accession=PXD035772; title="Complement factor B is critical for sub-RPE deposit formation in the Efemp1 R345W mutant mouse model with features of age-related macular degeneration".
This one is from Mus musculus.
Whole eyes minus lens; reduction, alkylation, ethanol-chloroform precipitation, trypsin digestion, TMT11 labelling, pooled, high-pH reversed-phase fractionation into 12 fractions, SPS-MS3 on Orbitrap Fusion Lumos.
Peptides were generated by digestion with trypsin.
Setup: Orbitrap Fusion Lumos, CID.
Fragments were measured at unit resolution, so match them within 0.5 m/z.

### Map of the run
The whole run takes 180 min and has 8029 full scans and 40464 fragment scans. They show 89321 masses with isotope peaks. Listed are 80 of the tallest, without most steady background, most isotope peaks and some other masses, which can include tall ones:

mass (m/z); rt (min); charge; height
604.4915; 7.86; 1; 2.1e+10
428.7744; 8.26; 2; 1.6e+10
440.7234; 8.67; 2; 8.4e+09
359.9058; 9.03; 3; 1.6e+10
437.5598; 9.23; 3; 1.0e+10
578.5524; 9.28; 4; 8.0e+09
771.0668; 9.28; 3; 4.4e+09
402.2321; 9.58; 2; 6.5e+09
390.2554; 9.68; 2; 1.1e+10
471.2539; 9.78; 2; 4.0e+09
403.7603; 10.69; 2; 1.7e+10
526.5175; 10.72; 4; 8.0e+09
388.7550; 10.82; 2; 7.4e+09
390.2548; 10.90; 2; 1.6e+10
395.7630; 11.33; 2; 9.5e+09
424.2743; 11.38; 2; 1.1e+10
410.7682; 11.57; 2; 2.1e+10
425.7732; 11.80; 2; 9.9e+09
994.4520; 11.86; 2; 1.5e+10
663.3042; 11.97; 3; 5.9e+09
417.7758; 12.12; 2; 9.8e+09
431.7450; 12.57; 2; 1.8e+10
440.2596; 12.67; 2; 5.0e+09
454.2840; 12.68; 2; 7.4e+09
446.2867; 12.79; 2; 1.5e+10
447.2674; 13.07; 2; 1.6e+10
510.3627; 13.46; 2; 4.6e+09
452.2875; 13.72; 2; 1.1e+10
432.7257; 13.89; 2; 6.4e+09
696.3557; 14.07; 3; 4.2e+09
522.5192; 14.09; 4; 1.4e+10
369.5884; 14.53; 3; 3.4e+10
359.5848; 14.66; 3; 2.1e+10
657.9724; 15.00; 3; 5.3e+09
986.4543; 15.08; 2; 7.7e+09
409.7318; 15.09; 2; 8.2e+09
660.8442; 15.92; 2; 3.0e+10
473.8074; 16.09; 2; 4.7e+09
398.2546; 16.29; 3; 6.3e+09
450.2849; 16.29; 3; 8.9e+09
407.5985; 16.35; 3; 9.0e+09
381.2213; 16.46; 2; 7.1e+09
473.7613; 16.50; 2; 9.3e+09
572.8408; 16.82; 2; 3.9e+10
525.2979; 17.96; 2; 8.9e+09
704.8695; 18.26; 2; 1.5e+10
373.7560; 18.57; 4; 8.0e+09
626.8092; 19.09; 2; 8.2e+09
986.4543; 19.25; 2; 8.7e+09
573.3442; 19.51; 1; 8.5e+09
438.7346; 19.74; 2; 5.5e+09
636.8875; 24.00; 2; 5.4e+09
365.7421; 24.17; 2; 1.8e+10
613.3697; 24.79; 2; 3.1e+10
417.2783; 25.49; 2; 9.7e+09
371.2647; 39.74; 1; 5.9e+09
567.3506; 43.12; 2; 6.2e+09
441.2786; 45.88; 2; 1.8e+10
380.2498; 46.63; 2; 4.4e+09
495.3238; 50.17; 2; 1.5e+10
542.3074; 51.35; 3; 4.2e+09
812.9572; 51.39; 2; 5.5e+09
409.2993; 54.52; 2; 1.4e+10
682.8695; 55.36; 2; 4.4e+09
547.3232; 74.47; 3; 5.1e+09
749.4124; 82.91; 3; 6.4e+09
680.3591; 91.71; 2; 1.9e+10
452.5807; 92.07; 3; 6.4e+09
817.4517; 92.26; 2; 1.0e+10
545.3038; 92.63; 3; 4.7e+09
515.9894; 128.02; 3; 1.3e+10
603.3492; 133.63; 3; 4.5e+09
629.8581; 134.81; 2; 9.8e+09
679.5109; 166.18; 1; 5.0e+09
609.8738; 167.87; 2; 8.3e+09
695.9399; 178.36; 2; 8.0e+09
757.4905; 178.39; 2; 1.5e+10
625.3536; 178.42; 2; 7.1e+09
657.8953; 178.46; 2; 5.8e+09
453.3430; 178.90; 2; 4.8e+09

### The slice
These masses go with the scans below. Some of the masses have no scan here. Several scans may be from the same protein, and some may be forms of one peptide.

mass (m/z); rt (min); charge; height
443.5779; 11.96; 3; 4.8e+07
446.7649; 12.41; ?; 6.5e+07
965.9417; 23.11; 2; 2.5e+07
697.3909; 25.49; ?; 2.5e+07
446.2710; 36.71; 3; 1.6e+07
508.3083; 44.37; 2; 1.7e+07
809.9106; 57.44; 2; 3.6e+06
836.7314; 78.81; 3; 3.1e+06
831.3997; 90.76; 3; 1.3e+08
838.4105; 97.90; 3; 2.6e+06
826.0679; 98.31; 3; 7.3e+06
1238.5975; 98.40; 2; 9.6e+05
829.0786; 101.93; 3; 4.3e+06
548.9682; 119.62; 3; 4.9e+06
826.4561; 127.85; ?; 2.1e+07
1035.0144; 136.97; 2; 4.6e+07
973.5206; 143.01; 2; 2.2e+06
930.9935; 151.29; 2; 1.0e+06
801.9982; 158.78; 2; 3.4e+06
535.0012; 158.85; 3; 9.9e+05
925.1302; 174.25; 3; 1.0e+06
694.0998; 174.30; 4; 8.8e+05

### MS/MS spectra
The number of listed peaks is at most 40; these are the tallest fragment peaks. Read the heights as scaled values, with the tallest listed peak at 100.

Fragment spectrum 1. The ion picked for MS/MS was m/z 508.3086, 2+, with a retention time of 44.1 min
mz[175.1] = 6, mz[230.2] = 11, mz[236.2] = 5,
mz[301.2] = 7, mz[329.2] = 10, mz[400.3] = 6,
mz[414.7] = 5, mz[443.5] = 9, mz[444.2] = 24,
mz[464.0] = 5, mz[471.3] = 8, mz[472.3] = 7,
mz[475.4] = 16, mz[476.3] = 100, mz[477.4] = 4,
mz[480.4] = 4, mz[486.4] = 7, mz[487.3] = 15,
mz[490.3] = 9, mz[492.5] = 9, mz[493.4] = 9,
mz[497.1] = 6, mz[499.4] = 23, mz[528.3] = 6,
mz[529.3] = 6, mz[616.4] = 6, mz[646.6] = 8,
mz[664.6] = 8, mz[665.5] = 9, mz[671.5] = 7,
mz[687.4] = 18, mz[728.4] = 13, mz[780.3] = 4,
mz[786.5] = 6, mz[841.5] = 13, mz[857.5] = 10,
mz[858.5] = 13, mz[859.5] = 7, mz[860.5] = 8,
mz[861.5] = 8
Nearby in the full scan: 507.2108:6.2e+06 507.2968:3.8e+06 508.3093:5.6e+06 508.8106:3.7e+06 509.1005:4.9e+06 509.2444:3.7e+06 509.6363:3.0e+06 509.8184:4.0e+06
ID: [TMT6plex]-VASPSGLR (99%)
Explained peaks: 175.1 y1 | 529.3 y5 | 616.4 y6 | 687.4 y7 | 329.2 b1 | 400.3 b2 | 487.3 b3 | 671.5 b5 | 728.4 b6 | 841.5 b7 | 301.2 a1 | 499.4 precursor-H2O++

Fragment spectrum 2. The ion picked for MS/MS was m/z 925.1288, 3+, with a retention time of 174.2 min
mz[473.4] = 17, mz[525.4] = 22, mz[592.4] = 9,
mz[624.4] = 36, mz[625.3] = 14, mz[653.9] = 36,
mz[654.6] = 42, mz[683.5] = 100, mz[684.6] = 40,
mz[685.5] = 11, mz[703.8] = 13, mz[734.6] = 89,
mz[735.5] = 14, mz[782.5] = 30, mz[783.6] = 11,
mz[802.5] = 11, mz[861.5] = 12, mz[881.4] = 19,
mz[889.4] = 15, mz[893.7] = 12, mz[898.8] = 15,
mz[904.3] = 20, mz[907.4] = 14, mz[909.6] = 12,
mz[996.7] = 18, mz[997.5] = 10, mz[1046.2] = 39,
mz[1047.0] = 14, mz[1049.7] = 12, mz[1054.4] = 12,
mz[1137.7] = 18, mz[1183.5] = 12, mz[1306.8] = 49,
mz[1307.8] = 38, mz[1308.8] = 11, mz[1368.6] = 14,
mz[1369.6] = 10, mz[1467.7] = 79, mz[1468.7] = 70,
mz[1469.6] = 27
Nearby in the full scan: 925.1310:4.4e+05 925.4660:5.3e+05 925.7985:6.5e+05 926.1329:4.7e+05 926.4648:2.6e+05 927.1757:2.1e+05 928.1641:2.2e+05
ID: [TMT6plex]-EC[Carbamidomethyl]M[Oxidation]C[Carbamidomethyl]EVEGQVPC[Carbamidomethyl]PGLVPLPK[TMT6plex] (90%)
Explained peaks: 473.4 y2 | 683.5 y4 | 782.5 y5 | 1049.7 y8 | 525.4 y8++ | 1306.8 y10 | 653.9 y10++ | 703.8 y11++ | 1054.4 b6 | 1183.5 b7 | 592.4 b7++ | 1368.6 b9 | 1467.7 b10 | 734.6 b10++ | 996.7 b15++ | 1046.2 b16++ | 684.6 y4 isotope | 783.6 y5 isotope | 1307.8 y10 isotope | 1369.6 b9 isotope | 1468.7 b10 isotope

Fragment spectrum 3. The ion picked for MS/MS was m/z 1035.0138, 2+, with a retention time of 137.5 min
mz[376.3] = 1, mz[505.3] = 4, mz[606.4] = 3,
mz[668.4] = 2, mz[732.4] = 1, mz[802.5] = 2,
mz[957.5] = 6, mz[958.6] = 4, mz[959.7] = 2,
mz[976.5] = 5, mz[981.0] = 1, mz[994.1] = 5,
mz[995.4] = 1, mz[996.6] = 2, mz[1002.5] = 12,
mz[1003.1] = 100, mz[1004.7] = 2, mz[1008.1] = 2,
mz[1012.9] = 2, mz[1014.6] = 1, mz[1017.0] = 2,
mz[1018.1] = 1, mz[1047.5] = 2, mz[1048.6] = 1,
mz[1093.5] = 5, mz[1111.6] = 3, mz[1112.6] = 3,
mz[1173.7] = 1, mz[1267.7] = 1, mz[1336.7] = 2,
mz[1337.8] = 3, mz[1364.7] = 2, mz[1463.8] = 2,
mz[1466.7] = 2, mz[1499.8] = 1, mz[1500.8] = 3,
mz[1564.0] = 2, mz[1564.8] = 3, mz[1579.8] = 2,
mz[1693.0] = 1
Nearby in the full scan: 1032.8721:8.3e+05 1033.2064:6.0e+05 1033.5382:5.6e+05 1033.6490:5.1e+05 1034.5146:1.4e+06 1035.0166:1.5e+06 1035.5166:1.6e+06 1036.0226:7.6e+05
ID: [TMT6plex]-M[Oxidation]LLEYTDSSYDEK[TMT6plex] isolated at M+1 (80%); or something unlisted (20%)
Explained peaks: 376.3 y1 | 505.3 y2 | 957.5 y6 | 1336.7 y9 | 732.4 b4 | 996.6 b6 | 1111.6 b7 | 1093.5 b7-H2O | 1267.7 b9-H2O | 958.6 y6 isotope

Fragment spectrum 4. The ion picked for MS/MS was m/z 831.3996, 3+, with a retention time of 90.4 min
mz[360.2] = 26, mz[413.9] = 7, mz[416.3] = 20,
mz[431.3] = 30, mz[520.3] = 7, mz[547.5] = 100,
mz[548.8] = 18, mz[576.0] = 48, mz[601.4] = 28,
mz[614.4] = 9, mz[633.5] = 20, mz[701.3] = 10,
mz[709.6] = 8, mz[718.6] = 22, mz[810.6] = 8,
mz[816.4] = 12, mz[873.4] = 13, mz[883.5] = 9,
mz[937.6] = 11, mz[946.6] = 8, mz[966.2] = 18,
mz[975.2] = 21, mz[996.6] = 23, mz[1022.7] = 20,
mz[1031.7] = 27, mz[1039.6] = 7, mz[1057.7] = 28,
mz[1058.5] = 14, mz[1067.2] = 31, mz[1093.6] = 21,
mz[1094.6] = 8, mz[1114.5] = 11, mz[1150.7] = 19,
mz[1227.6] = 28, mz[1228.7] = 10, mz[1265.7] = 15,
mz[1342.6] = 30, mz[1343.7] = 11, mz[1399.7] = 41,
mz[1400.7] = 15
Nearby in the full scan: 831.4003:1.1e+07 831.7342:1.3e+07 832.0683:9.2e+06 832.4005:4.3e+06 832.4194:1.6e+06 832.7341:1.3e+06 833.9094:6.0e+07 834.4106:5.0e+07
ID: [TMT6plex]-GEP[Oxidation]GDDGPSGLDGPP[Oxidation]GPQGLAGQR (70%); or something unlisted (30%)
Explained peaks: 360.2 y3 | 431.3 y4 | 601.4 y6 | 413.9 y8++ | 883.5 y9 | 996.6 y10 | 1093.6 y11 | 547.5 y11++ | 576.0 y12++ | 1265.7 y13 | 633.5 y13++ | 718.6 y15++ | 810.6 y17++ | 416.3 b2 | 701.3 b5 | 816.4 b6 | 873.4 b7 | 1114.5 b10 | 1227.6 b11 | 614.4 b11++ | 1342.6 b12 | 1399.7 b13 | 946.6 b18++ | 975.2 b19++ | 1031.7 b20++ | 1067.2 b21++ | 709.6 y15-H2O++ | 937.6 b18-H2O++ | 966.2 b19-H2O++ | 1022.7 b20-H2O++ | 1150.7 y12 or b23-H2O++ | 1228.7 b11 isotope | 1343.7 b12 isotope | 1400.7 b13 isotope

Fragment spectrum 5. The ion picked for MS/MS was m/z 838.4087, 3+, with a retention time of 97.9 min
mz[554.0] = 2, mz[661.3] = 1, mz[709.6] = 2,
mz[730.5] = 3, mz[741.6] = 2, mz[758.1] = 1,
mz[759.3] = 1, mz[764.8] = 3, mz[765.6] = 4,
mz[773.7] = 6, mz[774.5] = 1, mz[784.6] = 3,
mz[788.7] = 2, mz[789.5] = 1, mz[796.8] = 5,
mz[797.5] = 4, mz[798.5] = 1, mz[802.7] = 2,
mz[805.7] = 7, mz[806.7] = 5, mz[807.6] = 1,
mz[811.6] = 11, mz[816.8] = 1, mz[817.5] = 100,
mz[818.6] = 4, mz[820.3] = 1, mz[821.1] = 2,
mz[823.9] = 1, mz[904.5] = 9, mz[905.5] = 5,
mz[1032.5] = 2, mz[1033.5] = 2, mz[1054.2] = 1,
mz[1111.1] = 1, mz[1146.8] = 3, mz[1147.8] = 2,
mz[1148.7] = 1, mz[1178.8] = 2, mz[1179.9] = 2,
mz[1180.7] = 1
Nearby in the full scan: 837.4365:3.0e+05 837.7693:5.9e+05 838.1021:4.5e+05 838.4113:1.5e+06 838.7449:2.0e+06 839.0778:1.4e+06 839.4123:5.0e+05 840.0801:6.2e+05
ID: [TMT6plex]-NTSEQDQPM[Oxidation]GGW[Dioxidation]EMIRK[TMT6plex] (25%); or [TMT6plex]-NTSEQDQP[Oxidation]MGGW[Dioxidation]EMIRK[TMT6plex] (5%); or something unlisted (70%)
The doubt is over which residue is modified.
Explained peaks (first sequence): 805.7 y11++ | 904.5 b6 | 1032.5 b7 | 1033.5 b7 isotope

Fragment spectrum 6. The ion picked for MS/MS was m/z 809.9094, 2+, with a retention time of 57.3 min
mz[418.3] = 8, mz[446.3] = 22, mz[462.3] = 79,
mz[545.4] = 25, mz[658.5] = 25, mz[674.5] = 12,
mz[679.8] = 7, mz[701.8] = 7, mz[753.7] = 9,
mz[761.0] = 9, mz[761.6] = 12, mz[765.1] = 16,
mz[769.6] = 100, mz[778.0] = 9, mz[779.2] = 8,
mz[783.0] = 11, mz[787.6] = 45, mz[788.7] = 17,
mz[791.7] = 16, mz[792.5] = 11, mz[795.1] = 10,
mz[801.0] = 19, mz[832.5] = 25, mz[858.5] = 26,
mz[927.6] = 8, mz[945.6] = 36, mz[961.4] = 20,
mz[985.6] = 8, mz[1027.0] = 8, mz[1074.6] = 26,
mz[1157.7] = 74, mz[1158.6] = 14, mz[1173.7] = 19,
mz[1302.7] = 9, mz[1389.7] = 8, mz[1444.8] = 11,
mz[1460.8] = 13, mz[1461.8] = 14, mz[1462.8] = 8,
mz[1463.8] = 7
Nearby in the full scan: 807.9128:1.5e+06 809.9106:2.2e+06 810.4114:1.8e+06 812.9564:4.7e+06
ID: [TMT6plex]-SEVIEASPDGTER (99%)
Explained peaks: 462.3 y4 | 674.5 y6 | 832.5 y8 | 961.4 y9 | 1074.6 y10 | 1173.7 y11 | 1302.7 y12 | 446.3 b2 | 545.4 b3 | 658.5 b4 | 787.6 b5 | 858.5 b6 | 945.6 b7 | 1157.7 b9 | 1444.8 b12 | 769.6 b5-H2O | 927.6 b7-H2O | 418.3 a2 | 801.0 precursor-H2O++ | 788.7 b5 isotope | 1158.6 b9 isotope

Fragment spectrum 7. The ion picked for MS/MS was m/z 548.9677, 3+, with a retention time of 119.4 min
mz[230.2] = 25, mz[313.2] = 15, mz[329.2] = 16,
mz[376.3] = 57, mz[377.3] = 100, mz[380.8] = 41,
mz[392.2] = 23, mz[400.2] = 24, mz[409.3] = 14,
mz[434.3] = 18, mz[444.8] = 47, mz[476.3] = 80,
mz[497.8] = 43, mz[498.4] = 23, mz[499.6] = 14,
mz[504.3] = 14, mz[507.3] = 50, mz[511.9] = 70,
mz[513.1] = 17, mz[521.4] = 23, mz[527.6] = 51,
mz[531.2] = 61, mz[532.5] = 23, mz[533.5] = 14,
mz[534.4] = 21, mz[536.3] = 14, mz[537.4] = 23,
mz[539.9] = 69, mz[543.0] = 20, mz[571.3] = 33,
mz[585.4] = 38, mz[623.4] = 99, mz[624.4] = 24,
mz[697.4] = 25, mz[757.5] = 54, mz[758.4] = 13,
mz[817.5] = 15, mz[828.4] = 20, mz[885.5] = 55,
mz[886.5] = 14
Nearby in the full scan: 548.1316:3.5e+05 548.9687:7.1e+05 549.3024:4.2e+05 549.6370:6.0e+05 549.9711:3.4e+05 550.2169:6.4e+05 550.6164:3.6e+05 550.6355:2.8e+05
ID: [TMT6plex]-LVEGEAGHFLTSR (99%)
Explained peaks: 476.3 y4 | 623.4 y5 | 380.8 y6++ | 817.5 y7 | 409.3 y7++ | 444.8 y8++ | 571.3 b3 | 757.5 b5 | 828.4 b6 | 885.5 b7 | 511.9 b8++ | 585.4 b9++ | 434.3 b7-H2O++ | 543.0 precursor-H2O+++ | 624.4 y5 isotope | 758.4 b5 isotope | 886.5 b7 isotope

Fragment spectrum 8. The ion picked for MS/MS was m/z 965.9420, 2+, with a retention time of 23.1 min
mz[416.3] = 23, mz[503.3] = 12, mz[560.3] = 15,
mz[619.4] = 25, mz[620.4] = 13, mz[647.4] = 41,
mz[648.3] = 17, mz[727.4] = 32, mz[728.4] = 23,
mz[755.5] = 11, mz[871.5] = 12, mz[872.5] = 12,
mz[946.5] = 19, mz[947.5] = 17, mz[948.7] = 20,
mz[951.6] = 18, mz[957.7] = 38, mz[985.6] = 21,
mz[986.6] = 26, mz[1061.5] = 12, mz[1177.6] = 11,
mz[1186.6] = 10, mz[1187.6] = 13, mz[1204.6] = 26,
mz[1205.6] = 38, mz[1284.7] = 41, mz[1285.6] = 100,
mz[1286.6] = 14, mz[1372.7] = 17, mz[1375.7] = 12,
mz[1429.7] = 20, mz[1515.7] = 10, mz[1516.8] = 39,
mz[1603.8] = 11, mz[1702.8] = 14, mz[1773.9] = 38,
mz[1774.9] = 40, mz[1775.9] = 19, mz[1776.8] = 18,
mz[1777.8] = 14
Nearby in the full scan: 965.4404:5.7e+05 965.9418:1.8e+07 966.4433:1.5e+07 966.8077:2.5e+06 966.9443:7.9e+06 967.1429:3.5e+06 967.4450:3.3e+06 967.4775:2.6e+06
ID: [TMT6plex]-GESGSP[Oxidation]GENGSP[Oxidation]GPMGPR (25%); or [TMT6plex]-GESGSP[Oxidation]GENGSPGPM[Oxidation]GPR (10%); or something unlisted (65%)
The doubt is over which residue is modified.
Explained peaks (first sequence): 727.4 y7 | 871.5 y9 | 985.6 y10 | 1284.7 y13 | 1515.7 y16 | 416.3 b2 | 503.3 b3 | 560.3 b4 | 647.4 b5 | 946.5 b8 | 1204.6 b11 | 1186.6 b11-H2O | 1187.6 b11-NH3 | 619.4 a5 | 648.3 b5 isotope

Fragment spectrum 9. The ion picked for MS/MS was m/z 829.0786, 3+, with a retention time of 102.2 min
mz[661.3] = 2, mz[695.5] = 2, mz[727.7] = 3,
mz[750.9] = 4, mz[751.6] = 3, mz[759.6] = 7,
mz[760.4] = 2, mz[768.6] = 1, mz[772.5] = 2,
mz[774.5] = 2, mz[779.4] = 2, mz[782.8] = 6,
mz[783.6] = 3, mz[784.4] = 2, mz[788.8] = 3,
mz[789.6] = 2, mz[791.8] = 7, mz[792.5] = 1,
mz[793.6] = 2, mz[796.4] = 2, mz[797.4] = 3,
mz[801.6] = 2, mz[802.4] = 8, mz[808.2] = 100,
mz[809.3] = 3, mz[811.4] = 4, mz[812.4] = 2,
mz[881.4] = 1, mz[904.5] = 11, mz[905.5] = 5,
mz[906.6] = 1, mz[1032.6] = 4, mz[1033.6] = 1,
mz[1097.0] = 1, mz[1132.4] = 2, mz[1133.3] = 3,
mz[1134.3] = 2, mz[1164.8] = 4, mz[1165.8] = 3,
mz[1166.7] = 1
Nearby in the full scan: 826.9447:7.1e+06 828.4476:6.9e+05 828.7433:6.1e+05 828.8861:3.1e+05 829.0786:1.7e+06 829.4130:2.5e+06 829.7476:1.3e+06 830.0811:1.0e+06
ID: no reliable match

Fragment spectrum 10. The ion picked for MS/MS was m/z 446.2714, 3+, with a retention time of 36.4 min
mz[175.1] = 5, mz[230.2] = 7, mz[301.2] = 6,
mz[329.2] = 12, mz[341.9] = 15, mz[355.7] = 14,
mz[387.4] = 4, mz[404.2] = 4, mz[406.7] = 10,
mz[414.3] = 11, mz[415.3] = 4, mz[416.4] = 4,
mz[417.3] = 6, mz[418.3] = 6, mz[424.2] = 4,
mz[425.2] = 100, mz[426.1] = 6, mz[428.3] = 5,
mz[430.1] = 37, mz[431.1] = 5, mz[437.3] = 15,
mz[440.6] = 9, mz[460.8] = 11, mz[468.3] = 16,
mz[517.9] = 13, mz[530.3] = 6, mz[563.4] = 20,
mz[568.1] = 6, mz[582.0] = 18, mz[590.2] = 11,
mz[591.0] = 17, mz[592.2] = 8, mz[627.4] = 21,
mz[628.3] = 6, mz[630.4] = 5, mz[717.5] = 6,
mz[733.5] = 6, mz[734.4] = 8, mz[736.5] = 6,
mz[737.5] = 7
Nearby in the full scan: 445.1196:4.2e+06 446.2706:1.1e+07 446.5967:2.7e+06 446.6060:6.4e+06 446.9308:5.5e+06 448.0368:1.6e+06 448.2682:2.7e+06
ID: [TMT6plex]-RVPQPLNQR (99%)
Explained peaks: 175.1 y1 | 417.3 y3 | 530.3 y4 | 627.4 y5 | 355.7 b4++ | 404.2 b5++ | 460.8 b6++ | 517.9 b7++ | 582.0 b8++ | 468.3 b2-NH3 | 440.6 precursor-H2O+++ | 628.3 y5 isotope

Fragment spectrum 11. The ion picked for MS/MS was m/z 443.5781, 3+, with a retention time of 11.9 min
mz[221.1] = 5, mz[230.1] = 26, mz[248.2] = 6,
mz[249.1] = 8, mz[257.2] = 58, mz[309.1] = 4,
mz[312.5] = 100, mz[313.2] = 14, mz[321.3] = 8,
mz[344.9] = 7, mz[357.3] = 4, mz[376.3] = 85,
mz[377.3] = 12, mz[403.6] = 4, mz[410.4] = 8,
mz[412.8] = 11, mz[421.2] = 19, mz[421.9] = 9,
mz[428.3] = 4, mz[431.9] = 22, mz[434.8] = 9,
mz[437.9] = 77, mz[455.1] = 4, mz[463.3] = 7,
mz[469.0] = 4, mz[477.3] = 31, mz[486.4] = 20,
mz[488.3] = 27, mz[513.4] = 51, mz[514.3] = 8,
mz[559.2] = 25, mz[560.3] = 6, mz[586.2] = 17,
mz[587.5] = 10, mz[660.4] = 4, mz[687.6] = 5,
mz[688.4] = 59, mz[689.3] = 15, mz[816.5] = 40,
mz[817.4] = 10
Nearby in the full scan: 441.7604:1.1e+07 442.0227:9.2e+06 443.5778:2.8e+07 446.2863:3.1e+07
ID: [TMT6plex]-EEAEQHK[TMT6plex] (98%)
Explained peaks: 376.3 y1 | 513.4 y2 | 257.2 y2++ | 321.3 y3++ | 421.2 y5++ | 488.3 b2 | 559.2 b3 | 688.4 b4 | 344.9 b4++ | 816.5 b5 | 477.3 b6++ | 437.9 precursor-H2O+++ | 377.3 y1 isotope | 514.3 y2 isotope | 560.3 b3 isotope | 689.3 b4 isotope | 817.4 b5 isotope

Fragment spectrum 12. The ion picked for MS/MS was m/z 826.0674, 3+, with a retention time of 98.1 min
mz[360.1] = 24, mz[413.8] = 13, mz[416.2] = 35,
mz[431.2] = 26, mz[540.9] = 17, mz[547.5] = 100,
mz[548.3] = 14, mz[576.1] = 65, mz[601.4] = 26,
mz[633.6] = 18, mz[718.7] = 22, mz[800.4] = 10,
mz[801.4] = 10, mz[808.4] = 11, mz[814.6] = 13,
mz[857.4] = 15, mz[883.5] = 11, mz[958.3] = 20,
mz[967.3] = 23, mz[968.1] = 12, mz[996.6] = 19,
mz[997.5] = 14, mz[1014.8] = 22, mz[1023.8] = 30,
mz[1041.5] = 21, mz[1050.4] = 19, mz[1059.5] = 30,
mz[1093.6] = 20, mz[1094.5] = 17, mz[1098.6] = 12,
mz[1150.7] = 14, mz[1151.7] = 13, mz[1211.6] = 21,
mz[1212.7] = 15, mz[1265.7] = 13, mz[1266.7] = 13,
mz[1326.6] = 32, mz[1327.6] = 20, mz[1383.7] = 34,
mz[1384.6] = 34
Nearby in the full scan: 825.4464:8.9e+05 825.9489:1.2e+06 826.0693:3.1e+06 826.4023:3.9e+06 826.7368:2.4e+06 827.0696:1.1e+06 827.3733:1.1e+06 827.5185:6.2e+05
ID: [TMT6plex]-GEPGDDGPSGLDGPP[Oxidation]GPQGLAGQR (90%)
Explained peaks: 360.1 y3 | 431.2 y4 | 601.4 y6 | 413.8 y8++ | 883.5 y9 | 996.6 y10 | 1093.6 y11 | 547.5 y11++ | 1150.7 y12 | 576.1 y12++ | 1265.7 y13 | 633.6 y13++ | 718.7 y15++ | 416.2 b2 | 800.4 b6 | 857.4 b7 | 1041.5 b9 | 1098.6 b10 | 1211.6 b11 | 1326.6 b12 | 1383.7 b13 | 967.3 b19++ | 1023.8 b20++ | 1059.5 b21++ | 808.4 y8-H2O | 997.5 y10 isotope | 1094.5 y11 isotope | 1212.7 b11 isotope | 1327.6 b12 isotope | 1384.6 b13 isotope

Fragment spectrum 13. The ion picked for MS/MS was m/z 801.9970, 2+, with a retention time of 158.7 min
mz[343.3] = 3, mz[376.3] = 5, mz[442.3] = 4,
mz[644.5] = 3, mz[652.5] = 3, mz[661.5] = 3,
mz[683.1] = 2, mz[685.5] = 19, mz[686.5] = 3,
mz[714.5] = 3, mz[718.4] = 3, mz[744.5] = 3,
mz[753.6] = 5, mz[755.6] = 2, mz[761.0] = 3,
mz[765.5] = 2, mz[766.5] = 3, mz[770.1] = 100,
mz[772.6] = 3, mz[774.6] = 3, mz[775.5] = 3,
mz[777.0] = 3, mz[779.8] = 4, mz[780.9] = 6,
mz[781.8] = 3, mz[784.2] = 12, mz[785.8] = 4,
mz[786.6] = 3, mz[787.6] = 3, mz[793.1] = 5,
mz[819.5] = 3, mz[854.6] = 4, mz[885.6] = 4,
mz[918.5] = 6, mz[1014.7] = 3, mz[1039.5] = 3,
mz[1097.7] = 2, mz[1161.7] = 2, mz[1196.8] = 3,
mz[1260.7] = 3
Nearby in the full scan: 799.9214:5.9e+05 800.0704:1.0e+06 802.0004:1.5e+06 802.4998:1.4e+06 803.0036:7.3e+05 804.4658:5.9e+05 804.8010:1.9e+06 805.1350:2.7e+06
ID: [TMT6plex]-IVM[Oxidation]ETVPVLK[TMT6plex] (99%)
Explained peaks: 376.3 y1 | 685.5 y4 | 885.6 y6 | 1014.7 y7 | 1161.7 y8 | 1260.7 y9 | 343.3 b1 | 442.3 b2 | 718.4 b4 | 819.5 b5 | 918.5 b6 | 793.1 precursor-H2O++ | 686.5 y4 isotope

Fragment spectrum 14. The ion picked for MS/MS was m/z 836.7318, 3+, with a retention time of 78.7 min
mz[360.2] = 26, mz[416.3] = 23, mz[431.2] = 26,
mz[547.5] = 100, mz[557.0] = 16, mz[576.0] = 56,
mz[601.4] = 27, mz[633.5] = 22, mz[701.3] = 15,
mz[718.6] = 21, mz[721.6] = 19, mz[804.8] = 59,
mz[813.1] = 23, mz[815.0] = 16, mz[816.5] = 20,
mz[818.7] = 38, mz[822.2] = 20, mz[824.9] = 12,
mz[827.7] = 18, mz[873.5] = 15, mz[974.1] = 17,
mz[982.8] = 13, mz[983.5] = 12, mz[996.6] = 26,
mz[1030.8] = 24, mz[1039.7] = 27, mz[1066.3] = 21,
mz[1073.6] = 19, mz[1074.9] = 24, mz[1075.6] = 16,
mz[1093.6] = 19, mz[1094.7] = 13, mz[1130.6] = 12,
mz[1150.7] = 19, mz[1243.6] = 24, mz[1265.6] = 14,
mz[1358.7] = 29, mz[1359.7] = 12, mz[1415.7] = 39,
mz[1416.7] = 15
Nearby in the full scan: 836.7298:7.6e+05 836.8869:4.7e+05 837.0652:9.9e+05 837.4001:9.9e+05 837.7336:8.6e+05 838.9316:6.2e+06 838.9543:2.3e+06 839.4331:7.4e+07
Compared with scan 12, the neutral mass is about 31.99 Da heavier. Recurring here: that scan's y10, y11, y11++, y12, y12++, y13, y13++ and y15++. Moved by the same mass: that scan's b9 to 1073.6, b10 to 1130.6, b11 to 1243.6, b12 to 1358.7, b13 to 1415.7.
ID: [TMT6plex]-GEP[Oxidation]GDDGP[Oxidation]SGLDGPP[Oxidation]GPQGLAGQR (65%); or something unlisted (35%)
Explained peaks: 360.2 y3 | 431.2 y4 | 601.4 y6 | 996.6 y10 | 1093.6 y11 | 547.5 y11++ | 1150.7 y12 | 576.0 y12++ | 1265.6 y13 | 633.5 y13++ | 718.6 y15++ | 818.7 y17++ | 416.3 b2 | 701.3 b5 | 816.5 b6 | 873.5 b7 | 1073.6 b9 | 1130.6 b10 | 1243.6 b11 | 1358.7 b12 | 1415.7 b13 | 1039.7 b20++ | 804.8 b15-H2O++ | 974.1 b19-H2O++ | 1030.8 b20-H2O++ | 1066.3 b21-H2O++ | 1094.7 y11 isotope | 1359.7 b12 isotope | 1416.7 b13 isotope

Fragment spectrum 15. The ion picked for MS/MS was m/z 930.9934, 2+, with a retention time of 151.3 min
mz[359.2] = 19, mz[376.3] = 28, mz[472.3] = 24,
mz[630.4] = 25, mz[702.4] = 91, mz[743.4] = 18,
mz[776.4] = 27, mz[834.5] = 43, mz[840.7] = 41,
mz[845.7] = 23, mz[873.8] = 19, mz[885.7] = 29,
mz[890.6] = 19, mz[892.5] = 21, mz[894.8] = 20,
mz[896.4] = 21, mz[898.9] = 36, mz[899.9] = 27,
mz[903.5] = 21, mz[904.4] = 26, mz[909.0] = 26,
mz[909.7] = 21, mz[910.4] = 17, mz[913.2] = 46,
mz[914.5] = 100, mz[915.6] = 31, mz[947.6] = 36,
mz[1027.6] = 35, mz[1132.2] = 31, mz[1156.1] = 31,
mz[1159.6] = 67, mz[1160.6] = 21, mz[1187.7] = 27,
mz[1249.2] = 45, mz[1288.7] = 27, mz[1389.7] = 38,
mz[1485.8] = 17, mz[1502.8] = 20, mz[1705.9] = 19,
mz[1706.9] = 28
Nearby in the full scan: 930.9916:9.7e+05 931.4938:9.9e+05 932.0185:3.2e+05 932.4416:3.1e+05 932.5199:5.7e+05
ID: [TMT6plex]-EITTC[Carbamidomethyl]LPDYYK[TMT6plex] (99%)
Explained peaks: 376.3 y1 | 702.4 y3 | 914.5 y5 | 1027.6 y6 | 1187.7 y7 | 1288.7 y8 | 1389.7 y9 | 1502.8 y10 | 359.2 b1 | 472.3 b2 | 834.5 b5 | 947.6 b6 | 1159.6 b8 | 1485.8 b10 | 915.6 y5 isotope | 1160.6 b8 isotope

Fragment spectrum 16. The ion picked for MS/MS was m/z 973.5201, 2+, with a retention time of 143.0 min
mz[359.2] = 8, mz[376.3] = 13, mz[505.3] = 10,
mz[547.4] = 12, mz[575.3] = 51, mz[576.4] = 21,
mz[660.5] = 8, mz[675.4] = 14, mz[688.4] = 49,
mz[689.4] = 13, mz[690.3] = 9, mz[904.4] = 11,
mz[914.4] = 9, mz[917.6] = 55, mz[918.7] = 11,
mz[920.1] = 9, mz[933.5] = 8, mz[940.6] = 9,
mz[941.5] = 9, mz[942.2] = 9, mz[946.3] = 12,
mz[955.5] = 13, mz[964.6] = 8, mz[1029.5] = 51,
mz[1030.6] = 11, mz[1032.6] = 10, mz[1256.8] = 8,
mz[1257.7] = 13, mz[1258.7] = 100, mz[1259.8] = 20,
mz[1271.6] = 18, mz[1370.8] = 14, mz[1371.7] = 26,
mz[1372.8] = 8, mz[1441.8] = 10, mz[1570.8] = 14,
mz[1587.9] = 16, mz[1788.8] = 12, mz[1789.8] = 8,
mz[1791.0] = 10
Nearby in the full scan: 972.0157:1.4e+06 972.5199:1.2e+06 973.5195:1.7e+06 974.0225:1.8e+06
ID: [TMT6plex]-ESELPEDLEVAEK[TMT6plex] (99%)
Explained peaks: 376.3 y1 | 505.3 y2 | 576.4 y3 | 675.4 y4 | 917.6 y6 | 1032.6 y7 | 1258.7 y9 | 1371.7 y10 | 1587.9 y12 | 359.2 b1 | 575.3 b3 | 688.4 b4 | 914.4 b6 | 1029.5 b7 | 1271.6 b9 | 1370.8 b10 | 1441.8 b11 | 1570.8 b12 | 547.4 a3 | 660.5 a4 | 964.6 precursor-H2O++ | 689.4 b4 isotope | 918.7 y6 isotope | 1030.6 b7 isotope | 1259.8 y9 isotope | 1372.8 y10 isotope

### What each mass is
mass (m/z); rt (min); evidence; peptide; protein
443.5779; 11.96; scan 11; [TMT6plex]-EEAEQHK[TMT6plex]; Ikbkg
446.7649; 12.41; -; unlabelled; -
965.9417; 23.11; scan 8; [TMT6plex]-GESGSP[Oxidation]GENGSP[Oxidation]GPMGPR (only a guess); Col2a1, if the peptide is right
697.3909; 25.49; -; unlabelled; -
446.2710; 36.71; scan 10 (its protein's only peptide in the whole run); [TMT6plex]-RVPQPLNQR; Ca14 (rests on one peptide)
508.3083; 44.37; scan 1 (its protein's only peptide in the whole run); [TMT6plex]-VASPSGLR; Kcnj10 (rests on one peptide)
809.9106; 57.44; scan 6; [TMT6plex]-SEVIEASPDGTER; Lars2
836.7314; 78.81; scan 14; [TMT6plex]-GEP[Oxidation]GDDGP[Oxidation]SGLDGPP[Oxidation]GPQGLAGQR (uncertain); Col2a1, if the peptide is right
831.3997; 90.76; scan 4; [TMT6plex]-GEP[Oxidation]GDDGPSGLDGPP[Oxidation]GPQGLAGQR (uncertain); Col2a1, if the peptide is right
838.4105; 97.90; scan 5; [TMT6plex]-NTSEQDQPM[Oxidation]GGW[Dioxidation]EMIRK[TMT6plex] (only a guess); Lmnb1, if the peptide is right
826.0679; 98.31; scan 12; [TMT6plex]-GEPGDDGPSGLDGPP[Oxidation]GPQGLAGQR; Col2a1
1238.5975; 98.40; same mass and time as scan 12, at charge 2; [TMT6plex]-GEPGDDGPSGLDGPP[Oxidation]GPQGLAGQR; Col2a1
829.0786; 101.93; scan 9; unlabelled; -
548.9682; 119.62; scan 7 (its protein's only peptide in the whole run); [TMT6plex]-LVEGEAGHFLTSR; Stim1 (rests on one peptide)
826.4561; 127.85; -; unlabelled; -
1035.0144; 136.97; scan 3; [TMT6plex]-M[Oxidation]LLEYTDSSYDEK[TMT6plex] isolated at M+1 (uncertain); Gstm1, if the peptide is right
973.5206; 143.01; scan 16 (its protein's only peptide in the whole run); [TMT6plex]-ESELPEDLEVAEK[TMT6plex]; Ubr2 (rests on one peptide)
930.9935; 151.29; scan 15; [TMT6plex]-EITTC[Carbamidomethyl]LPDYYK[TMT6plex]; Lars2
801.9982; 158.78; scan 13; [TMT6plex]-IVM[Oxidation]ETVPVLK[TMT6plex]; Ikbkg
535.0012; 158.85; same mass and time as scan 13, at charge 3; [TMT6plex]-IVM[Oxidation]ETVPVLK[TMT6plex]; Ikbkg
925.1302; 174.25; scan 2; [TMT6plex]-EC[Carbamidomethyl]M[Oxidation]C[Carbamidomethyl]EVEGQVPC[Carbamidomethyl]PGLVPLPK[TMT6plex]; Mrps25
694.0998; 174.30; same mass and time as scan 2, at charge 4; [TMT6plex]-EC[Carbamidomethyl]M[Oxidation]C[Carbamidomethyl]EVEGQVPC[Carbamidomethyl]PGLVPLPK[TMT6plex]; Mrps25

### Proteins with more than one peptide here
- Scans 6 and 15: 2 peptides of Probable leucine--tRNA ligase, mitochondrial (Lars2, Q8VDC0). These scans cover residues 172-182 and 394-406 of its 902 residues.
- Scans 11 and 13: 2 peptides of NF-kappa-B essential modulator (Ikbkg, O88522). These scans cover residues 279-295 of its 412 residues.